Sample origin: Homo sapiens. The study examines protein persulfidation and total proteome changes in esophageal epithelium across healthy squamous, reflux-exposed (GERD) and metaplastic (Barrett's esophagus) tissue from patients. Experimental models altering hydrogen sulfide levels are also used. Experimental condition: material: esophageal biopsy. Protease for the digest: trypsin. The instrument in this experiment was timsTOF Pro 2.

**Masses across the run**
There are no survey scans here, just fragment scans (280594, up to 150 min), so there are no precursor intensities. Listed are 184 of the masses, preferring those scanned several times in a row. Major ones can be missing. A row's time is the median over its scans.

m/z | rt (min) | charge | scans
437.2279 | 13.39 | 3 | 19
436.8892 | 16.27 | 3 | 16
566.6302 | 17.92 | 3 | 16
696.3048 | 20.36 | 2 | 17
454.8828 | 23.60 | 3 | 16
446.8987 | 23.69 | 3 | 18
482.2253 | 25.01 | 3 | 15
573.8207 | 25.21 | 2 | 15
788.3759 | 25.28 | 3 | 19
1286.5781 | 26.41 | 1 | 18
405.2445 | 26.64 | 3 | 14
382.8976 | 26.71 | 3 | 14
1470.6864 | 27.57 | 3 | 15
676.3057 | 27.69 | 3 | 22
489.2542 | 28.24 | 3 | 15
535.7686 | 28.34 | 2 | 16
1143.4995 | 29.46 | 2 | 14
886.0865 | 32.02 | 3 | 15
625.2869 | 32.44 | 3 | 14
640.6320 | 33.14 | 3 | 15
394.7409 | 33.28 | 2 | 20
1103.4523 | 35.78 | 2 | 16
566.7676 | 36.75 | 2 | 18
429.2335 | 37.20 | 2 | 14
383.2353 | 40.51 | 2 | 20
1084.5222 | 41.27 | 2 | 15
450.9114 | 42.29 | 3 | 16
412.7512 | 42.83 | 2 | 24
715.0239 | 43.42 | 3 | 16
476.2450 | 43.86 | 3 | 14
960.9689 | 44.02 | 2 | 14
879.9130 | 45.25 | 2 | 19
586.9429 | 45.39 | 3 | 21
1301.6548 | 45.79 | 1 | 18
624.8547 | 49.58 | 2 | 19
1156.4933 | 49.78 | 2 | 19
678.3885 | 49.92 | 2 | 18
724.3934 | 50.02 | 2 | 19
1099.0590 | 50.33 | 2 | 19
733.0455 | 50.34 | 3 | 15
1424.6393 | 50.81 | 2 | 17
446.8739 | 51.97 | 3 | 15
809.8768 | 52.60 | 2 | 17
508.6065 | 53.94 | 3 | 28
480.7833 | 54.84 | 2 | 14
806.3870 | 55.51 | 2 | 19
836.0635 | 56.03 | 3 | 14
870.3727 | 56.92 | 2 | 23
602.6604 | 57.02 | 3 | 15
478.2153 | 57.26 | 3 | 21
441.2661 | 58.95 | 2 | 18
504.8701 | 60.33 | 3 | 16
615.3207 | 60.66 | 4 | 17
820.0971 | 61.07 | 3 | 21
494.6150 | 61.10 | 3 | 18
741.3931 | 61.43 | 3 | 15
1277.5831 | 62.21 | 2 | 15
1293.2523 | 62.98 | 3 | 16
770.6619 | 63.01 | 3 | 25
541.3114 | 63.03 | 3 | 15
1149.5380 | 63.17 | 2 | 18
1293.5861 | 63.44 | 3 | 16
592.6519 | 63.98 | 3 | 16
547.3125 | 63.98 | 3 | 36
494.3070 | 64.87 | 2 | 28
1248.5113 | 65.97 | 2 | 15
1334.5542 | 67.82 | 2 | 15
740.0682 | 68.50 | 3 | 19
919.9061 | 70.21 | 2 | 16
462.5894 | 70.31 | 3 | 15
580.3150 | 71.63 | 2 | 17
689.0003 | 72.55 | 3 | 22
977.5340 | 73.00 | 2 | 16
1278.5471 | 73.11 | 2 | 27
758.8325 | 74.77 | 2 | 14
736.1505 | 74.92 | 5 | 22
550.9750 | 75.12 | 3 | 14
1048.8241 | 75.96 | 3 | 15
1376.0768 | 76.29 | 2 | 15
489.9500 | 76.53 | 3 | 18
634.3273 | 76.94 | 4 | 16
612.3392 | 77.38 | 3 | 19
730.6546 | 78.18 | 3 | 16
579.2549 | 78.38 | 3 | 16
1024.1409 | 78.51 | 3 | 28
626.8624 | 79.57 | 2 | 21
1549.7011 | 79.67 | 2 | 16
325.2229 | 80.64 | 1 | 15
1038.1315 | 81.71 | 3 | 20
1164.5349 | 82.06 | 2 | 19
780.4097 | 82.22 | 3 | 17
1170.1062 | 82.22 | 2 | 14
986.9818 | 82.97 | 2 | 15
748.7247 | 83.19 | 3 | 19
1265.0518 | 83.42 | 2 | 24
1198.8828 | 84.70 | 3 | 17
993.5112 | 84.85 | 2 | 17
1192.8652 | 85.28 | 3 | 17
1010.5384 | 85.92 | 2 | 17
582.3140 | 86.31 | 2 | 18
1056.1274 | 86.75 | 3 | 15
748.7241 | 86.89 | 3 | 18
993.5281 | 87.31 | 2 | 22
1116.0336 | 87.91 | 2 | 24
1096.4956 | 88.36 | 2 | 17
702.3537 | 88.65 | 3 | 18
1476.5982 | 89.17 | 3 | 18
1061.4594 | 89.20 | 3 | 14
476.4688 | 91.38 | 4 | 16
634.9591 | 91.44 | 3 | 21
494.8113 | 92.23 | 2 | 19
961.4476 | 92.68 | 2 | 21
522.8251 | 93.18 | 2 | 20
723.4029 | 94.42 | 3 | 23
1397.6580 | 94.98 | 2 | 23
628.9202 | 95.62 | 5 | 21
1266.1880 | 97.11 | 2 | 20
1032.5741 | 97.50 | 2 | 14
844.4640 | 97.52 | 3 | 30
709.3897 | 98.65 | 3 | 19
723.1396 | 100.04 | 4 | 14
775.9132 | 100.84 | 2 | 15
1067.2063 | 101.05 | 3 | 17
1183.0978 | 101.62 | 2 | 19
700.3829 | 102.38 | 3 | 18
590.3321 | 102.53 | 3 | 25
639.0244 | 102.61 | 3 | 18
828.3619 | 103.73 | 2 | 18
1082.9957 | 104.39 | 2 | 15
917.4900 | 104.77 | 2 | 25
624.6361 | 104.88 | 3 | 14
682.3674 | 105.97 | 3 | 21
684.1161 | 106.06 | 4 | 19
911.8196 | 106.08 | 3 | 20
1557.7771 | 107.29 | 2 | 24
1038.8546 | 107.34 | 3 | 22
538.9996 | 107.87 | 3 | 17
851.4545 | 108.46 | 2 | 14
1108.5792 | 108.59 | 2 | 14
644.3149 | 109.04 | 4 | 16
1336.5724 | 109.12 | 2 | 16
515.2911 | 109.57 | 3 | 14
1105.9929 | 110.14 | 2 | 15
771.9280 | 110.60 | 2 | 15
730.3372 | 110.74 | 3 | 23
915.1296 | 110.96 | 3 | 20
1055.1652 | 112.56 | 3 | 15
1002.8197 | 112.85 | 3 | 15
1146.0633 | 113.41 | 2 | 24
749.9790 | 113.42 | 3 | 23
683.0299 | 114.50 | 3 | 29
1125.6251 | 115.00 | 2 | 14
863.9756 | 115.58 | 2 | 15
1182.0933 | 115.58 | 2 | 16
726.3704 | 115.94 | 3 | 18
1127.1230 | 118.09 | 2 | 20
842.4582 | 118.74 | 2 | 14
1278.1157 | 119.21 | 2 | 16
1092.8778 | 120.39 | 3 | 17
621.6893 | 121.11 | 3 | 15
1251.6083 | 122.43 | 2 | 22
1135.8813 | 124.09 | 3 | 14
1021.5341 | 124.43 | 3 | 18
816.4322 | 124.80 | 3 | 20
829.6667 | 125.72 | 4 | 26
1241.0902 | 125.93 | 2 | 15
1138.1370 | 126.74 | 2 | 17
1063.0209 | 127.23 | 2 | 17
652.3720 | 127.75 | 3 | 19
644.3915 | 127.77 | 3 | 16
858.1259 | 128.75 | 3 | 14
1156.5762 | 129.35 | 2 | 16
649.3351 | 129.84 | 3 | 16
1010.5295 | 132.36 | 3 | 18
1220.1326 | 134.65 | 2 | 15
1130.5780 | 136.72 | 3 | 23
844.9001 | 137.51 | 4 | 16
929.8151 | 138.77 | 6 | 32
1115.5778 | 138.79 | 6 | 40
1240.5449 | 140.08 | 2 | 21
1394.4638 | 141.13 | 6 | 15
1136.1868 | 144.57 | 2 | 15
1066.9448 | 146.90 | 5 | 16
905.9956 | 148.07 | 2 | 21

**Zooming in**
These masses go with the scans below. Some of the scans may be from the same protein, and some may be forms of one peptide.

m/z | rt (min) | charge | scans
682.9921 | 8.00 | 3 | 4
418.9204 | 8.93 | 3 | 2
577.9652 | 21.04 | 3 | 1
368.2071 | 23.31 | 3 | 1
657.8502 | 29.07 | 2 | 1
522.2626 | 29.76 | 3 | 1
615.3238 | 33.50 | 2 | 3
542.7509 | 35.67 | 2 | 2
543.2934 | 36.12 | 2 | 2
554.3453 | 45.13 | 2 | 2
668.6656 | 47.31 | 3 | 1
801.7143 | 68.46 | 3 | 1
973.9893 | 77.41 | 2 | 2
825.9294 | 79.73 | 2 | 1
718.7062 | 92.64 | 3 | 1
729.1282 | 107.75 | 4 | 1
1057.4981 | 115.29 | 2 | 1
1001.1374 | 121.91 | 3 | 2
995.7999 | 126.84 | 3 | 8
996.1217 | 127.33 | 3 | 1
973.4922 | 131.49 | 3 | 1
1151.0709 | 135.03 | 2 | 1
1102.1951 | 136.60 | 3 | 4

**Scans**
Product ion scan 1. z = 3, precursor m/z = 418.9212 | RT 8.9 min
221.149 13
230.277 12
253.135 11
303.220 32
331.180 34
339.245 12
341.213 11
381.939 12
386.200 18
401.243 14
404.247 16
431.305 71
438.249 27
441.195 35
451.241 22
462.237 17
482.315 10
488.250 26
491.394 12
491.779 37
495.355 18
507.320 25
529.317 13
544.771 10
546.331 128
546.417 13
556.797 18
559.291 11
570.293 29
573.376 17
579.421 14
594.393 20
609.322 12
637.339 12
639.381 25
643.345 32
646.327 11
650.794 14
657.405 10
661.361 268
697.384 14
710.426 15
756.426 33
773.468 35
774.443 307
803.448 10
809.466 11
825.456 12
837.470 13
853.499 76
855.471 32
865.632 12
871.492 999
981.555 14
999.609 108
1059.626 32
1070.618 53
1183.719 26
Hits:
1. ALAKPLDDKKR (prob. 99%)
Interpreted peaks: {"y5²⁺": 331.18, "y3": 431.31, "internal PLDD": 441.20, "y8-NH3²⁺": 491.78, "y4-NH3": 529.32, "y4": 546.33, "b6": 594.39, "y5-H2O": 643.35, "y5": 661.36, "internal PLDDKK": 697.38, "y6-H2O": 756.43, "y6": 774.44, "y7-H2O": 853.50, "y7": 871.49, "y8": 999.61, "y9": 1070.62, "y10": 1183.72}

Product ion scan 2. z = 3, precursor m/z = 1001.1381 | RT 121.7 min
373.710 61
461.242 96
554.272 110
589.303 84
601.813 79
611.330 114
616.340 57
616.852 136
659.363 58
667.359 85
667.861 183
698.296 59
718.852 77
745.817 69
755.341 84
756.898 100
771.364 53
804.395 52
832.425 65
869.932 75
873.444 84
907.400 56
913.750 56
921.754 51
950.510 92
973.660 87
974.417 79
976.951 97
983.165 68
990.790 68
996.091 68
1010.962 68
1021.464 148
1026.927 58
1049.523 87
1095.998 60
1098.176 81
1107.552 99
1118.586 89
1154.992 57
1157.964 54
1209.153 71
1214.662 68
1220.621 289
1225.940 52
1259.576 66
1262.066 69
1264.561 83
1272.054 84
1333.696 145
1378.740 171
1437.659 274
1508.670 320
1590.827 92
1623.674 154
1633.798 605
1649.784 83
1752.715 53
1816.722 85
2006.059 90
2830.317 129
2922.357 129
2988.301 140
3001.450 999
Hits:
1. SFIKDYPVVSIEDPFDQDDW(+15.99)GAWQK (prob. 35%)
Interpreted peaks: {"y3": 461.24, "y5": 589.30, "b11-H2O²⁺": 616.34, "y12-H2O²⁺": 745.82, "b8": 950.51, "y8": 1021.46, "b10-H2O": 1118.59, "b22-H2O²⁺": 1262.07, "b12": 1378.74, "y12": 1508.67, "b14": 1590.83, "y13": 1623.67, "y14": 1752.72}

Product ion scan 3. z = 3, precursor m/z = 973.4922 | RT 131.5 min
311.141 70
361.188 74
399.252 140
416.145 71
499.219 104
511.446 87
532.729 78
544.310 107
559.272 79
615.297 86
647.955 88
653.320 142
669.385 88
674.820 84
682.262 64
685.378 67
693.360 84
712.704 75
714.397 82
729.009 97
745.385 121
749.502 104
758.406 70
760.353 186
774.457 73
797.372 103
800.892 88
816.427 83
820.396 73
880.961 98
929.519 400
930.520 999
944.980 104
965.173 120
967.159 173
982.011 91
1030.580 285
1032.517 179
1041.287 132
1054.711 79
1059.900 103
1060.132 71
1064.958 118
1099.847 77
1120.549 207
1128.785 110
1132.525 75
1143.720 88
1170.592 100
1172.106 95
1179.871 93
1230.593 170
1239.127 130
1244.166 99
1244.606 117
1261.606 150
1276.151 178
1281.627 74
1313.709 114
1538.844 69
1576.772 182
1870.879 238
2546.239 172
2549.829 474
Hits:
1. SGVISDTELQQALSN(+0.98)GTWTPFNPVTVR (prob. 80%)
Interpreted peaks: {"b6": 559.27, "y16²⁺": 880.96, "y8": 929.52, "y17²⁺": 944.98, "y23²⁺": 1281.63, "y14": 1576.77, "b18-H2O": 1870.88}

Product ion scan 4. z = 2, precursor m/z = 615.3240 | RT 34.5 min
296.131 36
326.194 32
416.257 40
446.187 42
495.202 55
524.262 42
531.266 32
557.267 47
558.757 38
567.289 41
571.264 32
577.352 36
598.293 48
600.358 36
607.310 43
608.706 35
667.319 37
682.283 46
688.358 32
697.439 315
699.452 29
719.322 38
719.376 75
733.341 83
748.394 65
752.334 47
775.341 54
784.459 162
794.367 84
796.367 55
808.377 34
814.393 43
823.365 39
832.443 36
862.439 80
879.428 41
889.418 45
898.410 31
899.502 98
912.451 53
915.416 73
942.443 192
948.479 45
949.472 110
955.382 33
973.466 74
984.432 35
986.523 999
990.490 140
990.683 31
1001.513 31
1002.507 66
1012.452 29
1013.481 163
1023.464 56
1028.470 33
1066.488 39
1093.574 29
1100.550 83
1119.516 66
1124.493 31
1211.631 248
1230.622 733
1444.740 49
Hits:
1. DKSDSPAIQLR (prob. 99%)
Interpreted peaks: {"y3": 416.26, "b4": 446.19, "y6": 697.44, "y7": 784.46, "b8": 814.39, "y8": 899.50, "b9": 942.44, "y9": 986.52}

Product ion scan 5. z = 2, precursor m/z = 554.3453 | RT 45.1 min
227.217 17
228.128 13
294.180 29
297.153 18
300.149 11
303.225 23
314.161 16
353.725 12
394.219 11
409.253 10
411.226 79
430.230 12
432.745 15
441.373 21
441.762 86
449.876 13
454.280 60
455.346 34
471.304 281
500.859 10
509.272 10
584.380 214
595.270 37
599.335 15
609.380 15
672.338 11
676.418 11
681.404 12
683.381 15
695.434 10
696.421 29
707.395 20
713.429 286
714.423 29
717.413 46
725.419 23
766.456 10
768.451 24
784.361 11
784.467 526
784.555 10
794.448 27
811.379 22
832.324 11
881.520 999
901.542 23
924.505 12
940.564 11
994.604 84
Hits:
1. LLPAELPAKR (prob. 99%)
Interpreted peaks: {"internal LPAE": 411.23, "y4-NH3": 454.28, "y4": 471.30, "y6": 713.43, "y7-H2O": 766.46, "y7": 784.47, "y8": 881.52, "y9": 994.60}

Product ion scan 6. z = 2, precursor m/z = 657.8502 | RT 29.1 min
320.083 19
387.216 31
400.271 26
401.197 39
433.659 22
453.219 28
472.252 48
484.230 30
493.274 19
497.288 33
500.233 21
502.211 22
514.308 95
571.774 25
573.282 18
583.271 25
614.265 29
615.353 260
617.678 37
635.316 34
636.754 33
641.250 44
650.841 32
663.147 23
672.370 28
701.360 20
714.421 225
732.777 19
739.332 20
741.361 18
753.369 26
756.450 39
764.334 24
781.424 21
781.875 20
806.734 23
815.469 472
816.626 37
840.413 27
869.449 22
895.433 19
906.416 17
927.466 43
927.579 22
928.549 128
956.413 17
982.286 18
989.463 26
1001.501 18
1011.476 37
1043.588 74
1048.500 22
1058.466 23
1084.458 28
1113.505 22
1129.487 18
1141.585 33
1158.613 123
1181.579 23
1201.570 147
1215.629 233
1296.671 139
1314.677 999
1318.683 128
Hits:
1. VGDDLTVTNPKR (prob. 99%)
Interpreted peaks: {"y3": 400.27, "y4-NH3": 497.29, "b5": 500.23, "y4": 514.31, "b6-H2O": 583.27, "y5": 615.35, "y6": 714.42, "y7": 815.47, "y8": 928.55, "y9": 1043.59, "y10-NH3": 1141.59, "y10": 1158.61, "y11": 1215.63}

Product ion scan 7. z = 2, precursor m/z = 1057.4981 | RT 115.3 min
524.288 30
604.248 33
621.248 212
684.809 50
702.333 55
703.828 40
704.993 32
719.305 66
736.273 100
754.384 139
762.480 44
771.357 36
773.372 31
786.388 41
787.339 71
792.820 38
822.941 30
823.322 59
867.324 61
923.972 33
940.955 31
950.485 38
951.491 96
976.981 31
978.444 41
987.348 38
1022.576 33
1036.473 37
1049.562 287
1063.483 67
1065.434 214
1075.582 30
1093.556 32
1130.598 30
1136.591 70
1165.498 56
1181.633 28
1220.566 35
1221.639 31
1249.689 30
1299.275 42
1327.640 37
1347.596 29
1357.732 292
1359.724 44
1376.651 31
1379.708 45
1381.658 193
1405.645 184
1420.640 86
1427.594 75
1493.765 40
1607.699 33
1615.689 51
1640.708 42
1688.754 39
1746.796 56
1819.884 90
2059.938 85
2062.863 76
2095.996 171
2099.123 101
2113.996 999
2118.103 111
Hits:
1. SFIKDYPVVSIEDPFDQD (prob. 90%)
Interpreted peaks: {"y5": 621.25, "y6": 736.27, "b6": 754.38, "b8": 950.49, "b9": 1049.56, "y9": 1065.43, "b10": 1136.59, "b11": 1249.69, "b13": 1493.77, "precursor": 2114.00}

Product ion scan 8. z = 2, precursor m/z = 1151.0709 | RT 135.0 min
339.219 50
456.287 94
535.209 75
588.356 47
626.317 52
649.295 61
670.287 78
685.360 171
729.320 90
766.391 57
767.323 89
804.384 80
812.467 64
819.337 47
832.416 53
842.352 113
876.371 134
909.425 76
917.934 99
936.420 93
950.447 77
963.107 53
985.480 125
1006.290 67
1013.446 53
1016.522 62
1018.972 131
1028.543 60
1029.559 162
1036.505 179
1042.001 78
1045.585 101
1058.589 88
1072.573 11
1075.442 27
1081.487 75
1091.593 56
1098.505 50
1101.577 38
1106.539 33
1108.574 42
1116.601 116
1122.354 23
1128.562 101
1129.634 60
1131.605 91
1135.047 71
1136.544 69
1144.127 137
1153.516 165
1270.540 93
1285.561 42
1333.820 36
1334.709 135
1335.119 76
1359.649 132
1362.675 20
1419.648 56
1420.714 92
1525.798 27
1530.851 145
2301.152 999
Hits:
1. VDKNDIFAIGSLM(+15.99)DDYLGLVS (prob. 90%)
Interpreted peaks: {"b6": 685.36, "y7": 766.39, "b7": 832.42, "b9": 1016.52, "b13": 1420.71}

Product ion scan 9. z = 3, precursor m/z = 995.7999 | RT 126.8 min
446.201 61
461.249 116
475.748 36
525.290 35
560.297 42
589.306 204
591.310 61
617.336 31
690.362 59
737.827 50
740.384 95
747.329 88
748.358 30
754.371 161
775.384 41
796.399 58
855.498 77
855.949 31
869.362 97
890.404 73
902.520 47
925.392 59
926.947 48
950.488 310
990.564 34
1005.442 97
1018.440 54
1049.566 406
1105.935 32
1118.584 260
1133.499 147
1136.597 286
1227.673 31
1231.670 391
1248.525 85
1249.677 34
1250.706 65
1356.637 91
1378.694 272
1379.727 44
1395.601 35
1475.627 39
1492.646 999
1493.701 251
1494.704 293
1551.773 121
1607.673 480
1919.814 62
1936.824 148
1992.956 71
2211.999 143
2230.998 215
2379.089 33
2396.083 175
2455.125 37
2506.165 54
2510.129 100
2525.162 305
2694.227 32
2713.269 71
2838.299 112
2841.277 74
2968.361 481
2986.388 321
Relative to scan 7, the neutral mass is about 871.40 Da heavier. Recurring here: that scan's b6, b8, b9, b10 and b11. Moved by the same mass: scan 7's y5 to 1492.65 (y12 here), y6 to 1607.67 (y13 here), y9 to 1936.82 (y16 here).
Hits:
1. SFIKDYPVVSIEDPFDQDDWGAWQK (prob. 99%)
Interpreted peaks: {"y3": 461.25, "b8²⁺": 475.75, "b9²⁺": 525.29, "b10-NH3²⁺": 560.30, "y5": 589.31, "b5": 591.31, "y12-H2O²⁺": 737.83, "b6": 754.37, "y6": 775.38, "y7": 890.40, "y15²⁺": 925.39, "b16²⁺": 926.95, "b8": 950.49, "y8": 1005.44, "y17²⁺": 1018.44, "b9": 1049.57, "b10-H2O": 1118.58, "y9": 1133.50, "b10": 1136.60, "b11-H2O": 1231.67, "y10": 1248.53, "b11": 1249.68, "y11": 1395.60, "y12-NH3": 1475.63, "y12": 1492.65, "y13": 1607.67, "y16-NH3": 1919.81, "y16": 1936.82, "b20-H2O": 2379.09, "y21": 2510.13, "b22": 2525.16, "b23-NH3": 2694.23}

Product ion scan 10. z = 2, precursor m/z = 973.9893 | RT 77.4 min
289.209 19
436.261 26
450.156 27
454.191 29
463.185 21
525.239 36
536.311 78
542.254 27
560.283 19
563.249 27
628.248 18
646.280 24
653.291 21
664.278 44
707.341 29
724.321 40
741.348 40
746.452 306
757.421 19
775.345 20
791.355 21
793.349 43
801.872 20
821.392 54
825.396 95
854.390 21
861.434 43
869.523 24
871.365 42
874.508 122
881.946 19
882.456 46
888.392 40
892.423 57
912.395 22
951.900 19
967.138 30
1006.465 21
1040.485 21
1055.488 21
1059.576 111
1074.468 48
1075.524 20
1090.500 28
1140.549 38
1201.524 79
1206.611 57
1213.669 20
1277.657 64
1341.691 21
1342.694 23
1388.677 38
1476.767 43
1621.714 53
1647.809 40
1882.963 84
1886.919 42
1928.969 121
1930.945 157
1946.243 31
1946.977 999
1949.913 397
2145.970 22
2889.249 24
Hits:
1. ANIGDAQAM(+15.99)GQQPITFLR (prob. 90%)
Interpreted peaks: {"b5-NH3": 454.19, "b6-NH3": 525.24, "y4": 536.31, "b6": 542.25, "b7-NH3": 653.29, "b8-NH3": 724.32, "b8": 741.35, "y6": 746.45, "b9-NH3": 871.37, "y7": 874.51, "b9": 888.39, "y9": 1059.58, "b12": 1201.52, "y10": 1206.61, "y11-CH4SO": 1213.67, "y11": 1277.66, "y12-NH3": 1388.68, "y13": 1476.77}

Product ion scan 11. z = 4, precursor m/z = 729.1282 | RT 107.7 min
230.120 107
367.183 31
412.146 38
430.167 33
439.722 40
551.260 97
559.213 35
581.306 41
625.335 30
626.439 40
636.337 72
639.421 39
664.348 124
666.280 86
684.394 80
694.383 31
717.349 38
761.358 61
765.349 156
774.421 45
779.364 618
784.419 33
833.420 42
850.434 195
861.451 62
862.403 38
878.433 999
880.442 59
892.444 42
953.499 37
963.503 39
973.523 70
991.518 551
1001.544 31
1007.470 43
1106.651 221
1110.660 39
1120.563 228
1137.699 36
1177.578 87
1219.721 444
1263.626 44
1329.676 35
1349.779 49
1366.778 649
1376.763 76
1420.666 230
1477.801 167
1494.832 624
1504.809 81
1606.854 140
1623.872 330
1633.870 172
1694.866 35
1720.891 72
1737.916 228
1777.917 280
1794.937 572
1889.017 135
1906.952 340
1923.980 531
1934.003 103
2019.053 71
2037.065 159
Hits:
1. (+42.01)-AAAAAGLGGGGAGPGPEAGDFLARYRLVSNK (prob. 60%)
Interpreted peaks: {"b8": 625.34, "b9-H2O": 664.35, "y15-NH3²⁺": 861.45, "y9": 1106.65, "b26²⁺": 1177.58, "y10": 1219.72, "y28²⁺": 1329.68, "y11-NH3": 1349.78, "y11": 1366.78, "y15-H2O": 1720.89}

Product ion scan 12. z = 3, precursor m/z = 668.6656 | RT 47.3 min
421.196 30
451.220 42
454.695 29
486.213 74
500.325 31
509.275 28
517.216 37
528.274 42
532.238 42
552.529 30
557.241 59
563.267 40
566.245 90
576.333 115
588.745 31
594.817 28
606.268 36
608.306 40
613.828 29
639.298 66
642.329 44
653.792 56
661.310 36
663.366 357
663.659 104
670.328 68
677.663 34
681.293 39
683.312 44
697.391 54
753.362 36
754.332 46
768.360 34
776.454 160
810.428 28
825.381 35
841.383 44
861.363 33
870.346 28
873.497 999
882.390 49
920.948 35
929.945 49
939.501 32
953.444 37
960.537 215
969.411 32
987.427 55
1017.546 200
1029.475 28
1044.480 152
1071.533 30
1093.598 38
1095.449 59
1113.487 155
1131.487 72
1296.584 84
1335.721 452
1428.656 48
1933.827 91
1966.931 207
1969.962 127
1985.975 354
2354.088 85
Hits:
1. QDKGVQDSEGSPISSLTQK (prob. 90%)
Interpreted peaks: {"b8-NH3²⁺": 421.20, "y10²⁺": 509.28, "b5": 528.27, "b11-H2O²⁺": 557.24, "b11²⁺": 566.25, "y5": 576.33, "b12-NH3²⁺": 606.27, "y12-H2O²⁺": 608.31, "b6-NH3": 639.30, "y6": 663.37, "b7-H2O": 753.36, "b7-NH3": 754.33, "y7": 776.45, "b8-NH3": 841.38, "y8": 873.50, "b18-NH3²⁺": 920.95, "y18-NH3²⁺": 929.95, "y9": 960.54, "b9-H2O": 969.41, "b9": 987.43, "y10": 1017.55, "b10": 1044.48, "b11-H2O": 1113.49, "b11": 1131.49, "b14": 1428.66}

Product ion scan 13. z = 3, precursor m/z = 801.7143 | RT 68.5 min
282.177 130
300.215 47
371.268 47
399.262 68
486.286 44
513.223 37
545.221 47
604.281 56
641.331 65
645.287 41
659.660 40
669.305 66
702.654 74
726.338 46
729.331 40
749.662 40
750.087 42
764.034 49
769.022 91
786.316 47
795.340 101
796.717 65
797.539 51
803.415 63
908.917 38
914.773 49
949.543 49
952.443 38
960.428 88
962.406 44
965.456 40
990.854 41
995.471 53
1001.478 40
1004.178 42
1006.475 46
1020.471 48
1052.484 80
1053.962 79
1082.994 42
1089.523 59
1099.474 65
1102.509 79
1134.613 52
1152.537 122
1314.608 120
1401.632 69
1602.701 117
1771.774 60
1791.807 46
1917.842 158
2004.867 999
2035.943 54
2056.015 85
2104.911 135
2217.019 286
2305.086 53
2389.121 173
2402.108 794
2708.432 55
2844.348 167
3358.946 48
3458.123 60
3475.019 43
Hits:
1. VSLVSGAQM(+15.99)EAPQKEM(+15.99)FEFSR (prob. 90%)
Interpreted peaks: {"b3-H2O": 282.18, "b4": 399.26, "b5": 486.29, "b10-NH3": 1001.48, "y18-CH4SO²⁺": 1020.47, "y18²⁺": 1052.48, "b11": 1089.52, "y20²⁺": 1152.54, "y10": 1314.61, "y14-H2O": 1771.77, "y16": 1917.84, "y17": 2004.87, "y19": 2217.02}

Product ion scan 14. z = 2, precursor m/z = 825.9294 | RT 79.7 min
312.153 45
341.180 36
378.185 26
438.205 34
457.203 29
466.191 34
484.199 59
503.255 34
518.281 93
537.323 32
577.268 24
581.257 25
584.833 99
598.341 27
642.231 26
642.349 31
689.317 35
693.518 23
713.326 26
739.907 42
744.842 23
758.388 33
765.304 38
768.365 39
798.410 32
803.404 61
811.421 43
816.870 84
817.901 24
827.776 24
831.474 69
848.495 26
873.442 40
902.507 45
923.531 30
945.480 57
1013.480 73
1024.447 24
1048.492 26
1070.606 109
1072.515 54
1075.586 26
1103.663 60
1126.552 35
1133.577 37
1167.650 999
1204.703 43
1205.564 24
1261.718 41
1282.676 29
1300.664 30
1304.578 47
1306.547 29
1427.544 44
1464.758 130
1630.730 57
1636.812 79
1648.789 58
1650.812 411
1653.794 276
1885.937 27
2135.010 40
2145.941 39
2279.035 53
Hits:
1. DGPVDPPAATVLPM(+15.99)VR (prob. 90%)
Interpreted peaks: {"internal PVD": 312.15, "internal PAAT": 341.18, "b5-H2O": 466.19, "b5": 484.20, "y4": 518.28, "b6": 581.26, "y14²⁺": 739.91, "y7": 831.47, "y8": 902.51, "y10": 1070.61, "b12": 1133.58, "y11": 1167.65, "y12": 1282.68}

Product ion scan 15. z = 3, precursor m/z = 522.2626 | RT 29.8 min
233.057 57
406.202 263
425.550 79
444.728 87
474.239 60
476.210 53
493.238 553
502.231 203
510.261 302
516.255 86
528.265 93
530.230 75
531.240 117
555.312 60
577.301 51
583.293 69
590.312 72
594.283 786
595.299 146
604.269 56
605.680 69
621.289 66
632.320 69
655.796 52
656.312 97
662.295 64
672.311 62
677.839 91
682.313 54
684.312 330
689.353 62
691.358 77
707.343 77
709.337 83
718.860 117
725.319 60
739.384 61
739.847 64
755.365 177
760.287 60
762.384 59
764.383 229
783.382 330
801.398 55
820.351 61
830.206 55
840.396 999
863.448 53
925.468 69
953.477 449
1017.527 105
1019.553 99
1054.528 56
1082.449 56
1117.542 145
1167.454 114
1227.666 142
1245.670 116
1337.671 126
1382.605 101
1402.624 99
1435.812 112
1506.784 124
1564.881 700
Hits:
1. EPSPHPGVGLTSGSSR (prob. 90%)
Interpreted peaks: {"y4": 406.20, "y5-NH3": 476.21, "y5": 493.24, "precursor-H2O³⁺": 516.26, "b5-H2O": 530.23, "y6": 594.28, "b7-H2O": 684.31, "y7-H2O": 689.35, "y8": 764.38, "b8-H2O": 783.38, "b8": 801.40, "b9-H2O": 840.40, "y9": 863.45, "b10-H2O": 953.48, "y11": 1017.53, "b11-H2O": 1054.53}

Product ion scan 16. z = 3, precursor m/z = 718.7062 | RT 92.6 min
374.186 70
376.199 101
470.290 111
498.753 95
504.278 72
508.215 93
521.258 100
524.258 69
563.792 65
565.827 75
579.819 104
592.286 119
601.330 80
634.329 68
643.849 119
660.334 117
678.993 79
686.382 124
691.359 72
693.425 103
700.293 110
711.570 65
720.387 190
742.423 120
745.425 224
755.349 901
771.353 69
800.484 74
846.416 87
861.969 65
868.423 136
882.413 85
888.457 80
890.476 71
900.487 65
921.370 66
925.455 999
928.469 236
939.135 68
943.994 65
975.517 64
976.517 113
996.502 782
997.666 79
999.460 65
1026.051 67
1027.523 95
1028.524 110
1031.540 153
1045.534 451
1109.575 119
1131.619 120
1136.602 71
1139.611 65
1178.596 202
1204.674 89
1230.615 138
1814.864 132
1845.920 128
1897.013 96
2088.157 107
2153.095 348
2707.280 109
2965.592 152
Hits: not identified

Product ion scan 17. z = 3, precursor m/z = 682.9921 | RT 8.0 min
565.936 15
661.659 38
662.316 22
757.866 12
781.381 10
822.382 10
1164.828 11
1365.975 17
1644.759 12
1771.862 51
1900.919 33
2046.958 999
Hits: none found

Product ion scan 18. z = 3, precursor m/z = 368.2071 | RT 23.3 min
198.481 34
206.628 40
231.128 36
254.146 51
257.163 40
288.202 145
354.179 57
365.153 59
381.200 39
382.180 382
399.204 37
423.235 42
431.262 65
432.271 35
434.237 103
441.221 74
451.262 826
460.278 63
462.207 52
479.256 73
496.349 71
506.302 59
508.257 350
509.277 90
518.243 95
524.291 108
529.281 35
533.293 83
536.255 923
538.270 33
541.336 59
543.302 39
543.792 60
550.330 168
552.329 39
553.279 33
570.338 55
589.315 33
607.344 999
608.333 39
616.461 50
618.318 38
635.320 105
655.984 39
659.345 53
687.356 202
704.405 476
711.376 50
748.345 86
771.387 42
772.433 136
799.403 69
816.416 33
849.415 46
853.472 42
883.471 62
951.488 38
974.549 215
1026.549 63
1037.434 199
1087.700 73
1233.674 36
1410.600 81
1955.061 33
Hits:
1. QNRPGVYIR (prob. 99%)
Interpreted peaks: {"internal PGV": 254.15, "y2": 288.20, "b3-H2O": 381.20, "b3-NH3": 382.18, "b3": 399.20, "y3-NH3": 434.24, "y3": 451.26, "y8-NH3²⁺": 479.26, "y4-NH3": 533.29, "b5-NH3": 536.26, "y4": 550.33, "b5": 553.28, "y5": 607.34, "b6-NH3": 635.32, "y6": 704.41, "y8": 974.55}

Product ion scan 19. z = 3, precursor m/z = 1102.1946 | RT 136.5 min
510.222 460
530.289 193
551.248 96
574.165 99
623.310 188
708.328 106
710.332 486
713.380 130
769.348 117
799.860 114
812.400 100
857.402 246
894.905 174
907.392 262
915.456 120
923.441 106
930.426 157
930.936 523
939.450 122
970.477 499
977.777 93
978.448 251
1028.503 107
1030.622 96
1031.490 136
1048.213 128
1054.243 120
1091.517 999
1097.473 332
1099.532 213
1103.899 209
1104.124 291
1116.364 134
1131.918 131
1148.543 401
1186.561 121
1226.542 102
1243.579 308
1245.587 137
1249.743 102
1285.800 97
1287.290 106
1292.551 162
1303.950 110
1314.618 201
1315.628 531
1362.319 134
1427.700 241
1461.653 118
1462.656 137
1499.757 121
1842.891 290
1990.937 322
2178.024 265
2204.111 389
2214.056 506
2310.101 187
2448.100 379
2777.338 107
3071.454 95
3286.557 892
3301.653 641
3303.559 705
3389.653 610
Hits:
1. TAIAM(+31.99)GMAQALGPDTPFTAIAGSEIFSLEM(+15.99)SK (prob. 45%)
2. TAIAMGM(+31.99)AQALGPDTPFTAIAGSEIFSLEM(+15.99)SK (prob. 40%)
Interpreted peaks under the best match: {"y4": 510.22, "y5": 623.31, "y6": 710.33, "y7": 857.40, "b9": 907.39, "y8": 970.48, "b10": 978.45, "b11": 1091.52, "y9": 1099.53, "b12": 1148.54, "y10": 1186.56, "y11-NH3": 1226.54, "y11": 1243.58, "b13": 1245.59, "y12": 1314.62, "y13": 1427.70, "b15": 1461.65, "b15+i": 1462.66, "b20": 1990.94, "y21": 2214.06, "y22-NH3": 2310.10, "b28-H2O": 2777.34, "b30": 3071.45}

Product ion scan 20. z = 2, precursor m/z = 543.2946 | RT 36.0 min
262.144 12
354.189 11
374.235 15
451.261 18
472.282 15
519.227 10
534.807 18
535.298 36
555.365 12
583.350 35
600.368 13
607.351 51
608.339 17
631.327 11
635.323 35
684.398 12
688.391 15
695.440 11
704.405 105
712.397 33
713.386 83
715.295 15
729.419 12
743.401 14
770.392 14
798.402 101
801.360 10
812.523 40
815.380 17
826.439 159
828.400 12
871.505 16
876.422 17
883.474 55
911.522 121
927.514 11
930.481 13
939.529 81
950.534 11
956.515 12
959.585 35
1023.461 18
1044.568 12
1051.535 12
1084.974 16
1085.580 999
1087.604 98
Compared with scan 18, this peptide measures about 17.02 Da lighter. Shared peaks include that scan's y3, y5 and y6.
Hits:
1. (-17.03)-QNRPGVYIR (prob. 90%)
Interpreted peaks: {"a3": 354.19, "y3": 451.26, "b5-NH3": 519.23, "y5": 607.35, "b6": 635.32, "y6": 704.41, "precursor": 1085.58}
Further peaks fit a co-eluting peptide: LRAEIENIK (2+), giving y3 374.24, b5 583.35, b6 712.40, b7 826.44

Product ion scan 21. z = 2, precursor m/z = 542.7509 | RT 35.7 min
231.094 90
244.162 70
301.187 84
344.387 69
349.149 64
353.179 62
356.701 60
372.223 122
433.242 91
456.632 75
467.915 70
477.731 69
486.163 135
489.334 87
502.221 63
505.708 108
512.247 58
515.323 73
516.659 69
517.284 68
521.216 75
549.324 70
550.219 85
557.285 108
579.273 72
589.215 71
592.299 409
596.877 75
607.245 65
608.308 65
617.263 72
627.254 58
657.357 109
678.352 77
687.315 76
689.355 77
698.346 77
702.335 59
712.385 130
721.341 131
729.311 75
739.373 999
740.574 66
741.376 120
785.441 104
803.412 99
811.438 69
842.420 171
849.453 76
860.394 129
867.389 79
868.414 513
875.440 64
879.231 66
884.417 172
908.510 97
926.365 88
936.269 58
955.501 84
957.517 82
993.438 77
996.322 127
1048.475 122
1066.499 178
Hits:
1. DTEFGYQPK (prob. 99%)
Interpreted peaks: {"y2": 244.16, "internal GYQ": 349.15, "y3": 372.22, "b5": 550.22, "y5": 592.30, "y6": 739.37, "y7": 868.41}

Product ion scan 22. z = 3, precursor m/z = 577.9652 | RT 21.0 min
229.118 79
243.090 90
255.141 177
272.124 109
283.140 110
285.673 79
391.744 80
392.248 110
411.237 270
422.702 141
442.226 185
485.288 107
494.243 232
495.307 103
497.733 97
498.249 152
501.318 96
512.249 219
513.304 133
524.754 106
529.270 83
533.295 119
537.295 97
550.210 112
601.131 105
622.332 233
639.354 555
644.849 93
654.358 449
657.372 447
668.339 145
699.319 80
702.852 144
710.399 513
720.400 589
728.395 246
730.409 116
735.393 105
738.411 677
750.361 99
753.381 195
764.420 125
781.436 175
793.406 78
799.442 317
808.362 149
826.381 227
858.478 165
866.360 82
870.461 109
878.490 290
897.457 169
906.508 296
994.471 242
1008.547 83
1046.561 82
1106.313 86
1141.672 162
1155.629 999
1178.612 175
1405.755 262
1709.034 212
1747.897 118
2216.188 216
Hits:
1. EVVKGPGAPAASS(+79.97)PTRK (prob. 95%)
Interpreted peaks: {"b2": 229.12, "internal GPGA": 283.14, "y5-H3PO4²⁺": 285.67, "y9²⁺": 497.73, "y4": 501.32, "b5": 513.30, "y10-NH3²⁺": 524.75, "y6-H3PO4": 657.37, "y14²⁺": 702.85, "b8-H2O": 720.40, "y7-H3PO4": 728.40, "b8": 738.41, "b16²⁺": 793.41, "y8-H3PO4": 799.44, "y7-H2O": 808.36, "y7": 826.38, "b10": 906.51, "y9": 994.47, "b12-H2O": 1046.56, "y13-H3PO4": 1178.61}

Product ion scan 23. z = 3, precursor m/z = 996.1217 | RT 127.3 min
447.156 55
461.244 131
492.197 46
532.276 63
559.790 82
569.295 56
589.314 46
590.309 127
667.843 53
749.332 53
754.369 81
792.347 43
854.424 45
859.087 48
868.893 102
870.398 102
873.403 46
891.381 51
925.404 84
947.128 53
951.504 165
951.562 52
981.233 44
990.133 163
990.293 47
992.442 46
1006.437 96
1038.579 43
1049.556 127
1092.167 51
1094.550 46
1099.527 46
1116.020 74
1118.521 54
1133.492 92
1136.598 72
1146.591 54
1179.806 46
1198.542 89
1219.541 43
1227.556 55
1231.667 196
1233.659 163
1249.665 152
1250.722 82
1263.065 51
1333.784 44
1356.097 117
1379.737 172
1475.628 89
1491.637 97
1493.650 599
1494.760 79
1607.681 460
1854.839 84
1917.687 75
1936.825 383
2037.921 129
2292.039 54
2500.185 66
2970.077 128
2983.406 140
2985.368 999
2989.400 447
Hits:
1. SFIKDYPVVSIEDPFDQDDWGAWQK with an M+1 precursor (prob. 80%)
Interpreted peaks: {"y3": 461.24, "y4": 532.28, "b10-H2O²⁺": 559.79, "y5": 589.31, "b6": 754.37, "y7-NH3": 873.40, "y15²⁺": 925.40, "precursor-NH3³⁺": 990.13, "b9": 1049.56, "y9": 1133.49, "b10": 1136.60, "b21²⁺": 1227.56, "b11-H2O": 1231.67, "b11": 1249.67, "b22²⁺": 1263.07, "b23²⁺": 1356.10, "y12-NH3": 1475.63, "y13": 1607.68, "y16": 1936.83, "precursor": 2985.37}

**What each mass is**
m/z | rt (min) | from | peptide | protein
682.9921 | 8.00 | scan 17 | unknown | -
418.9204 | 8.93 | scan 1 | ALAKPLDDKKR | MMS19
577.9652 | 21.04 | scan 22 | EVVKGPGAPAASS(+79.97)PTRK | CRYBG2
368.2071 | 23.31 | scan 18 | QNRPGVYIR | PRSS27
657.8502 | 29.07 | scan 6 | VGDDLTVTNPKR | ENO1 (or a close relative)
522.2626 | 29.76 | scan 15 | EPSPHPGVGLTSGSSR | CRYBG2
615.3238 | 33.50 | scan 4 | DKSDSPAIQLR | SIN3A
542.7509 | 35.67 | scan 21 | DTEFGYQPK | PRSS27
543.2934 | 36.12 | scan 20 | (-17.03)-QNRPGVYIR | PRSS27
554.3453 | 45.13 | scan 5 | LLPAELPAKR | PRKDC
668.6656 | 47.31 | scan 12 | QDKGVQDSEGSPISSLTQK | CRYBG2
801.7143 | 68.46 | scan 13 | VSLVSGAQM(+15.99)EAPQKEM(+15.99)FEFSR | CRYBG2
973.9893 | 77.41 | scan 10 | ANIGDAQAM(+15.99)GQQPITFLR | GPT2
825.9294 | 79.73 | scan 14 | DGPVDPPAATVLPM(+15.99)VR | CRYBG2
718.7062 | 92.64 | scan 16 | unknown | -
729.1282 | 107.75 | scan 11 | (+42.01)-AAAAAGLGGGGAGPGPEAGDFLARYRLVSNK (uncertain) | F8A1, if the peptide is right
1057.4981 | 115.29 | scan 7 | SFIKDYPVVSIEDPFDQD | ENO1
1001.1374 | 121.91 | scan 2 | SFIKDYPVVSIEDPFDQDDW(+15.99)GAWQK (only a guess) | ENO1, if the peptide is right
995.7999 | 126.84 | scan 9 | SFIKDYPVVSIEDPFDQDDWGAWQK | ENO1
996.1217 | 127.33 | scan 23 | SFIKDYPVVSIEDPFDQDDWGAWQK with an M+1 precursor (uncertain) | ENO1, if the peptide is right
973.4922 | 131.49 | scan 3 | SGVISDTELQQALSN(+0.98)GTWTPFNPVTVR (uncertain) | PDCD6, if the peptide is right
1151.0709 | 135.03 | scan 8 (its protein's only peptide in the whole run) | VDKNDIFAIGSLM(+15.99)DDYLGLVS | POLR2G (rests on one peptide)
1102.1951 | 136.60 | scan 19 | TAIAM(+31.99)GMAQALGPDTPFTAIAGSEIFSLEM(+15.99)SK (site uncertain) | RUVBL2

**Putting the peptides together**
- Scans 6, 7 and 9: 3 peptides of Alpha-enolase (ENO1, P06733). These scans cover residues 282-306 and 316-327 of its 434 residues. 1 of the peptides could also come from a close relative. Scans 2 and 23 may belong here too.
- Scans 12, 13, 14, 15 and 22: 5 peptides of Beta/gamma crystallin domain-containing protein 2 (CRYBG2, Q8N1P7). These scans cover residues 39-59, 152-167, 394-409, 462-478 and 678-696 of its 1661 residues.
- Scans 18, 20 and 21: 2 peptides of Serine protease 27 (PRSS27, Q9BQR3). These scans cover residues 198-206 and 256-264 of its 290 residues.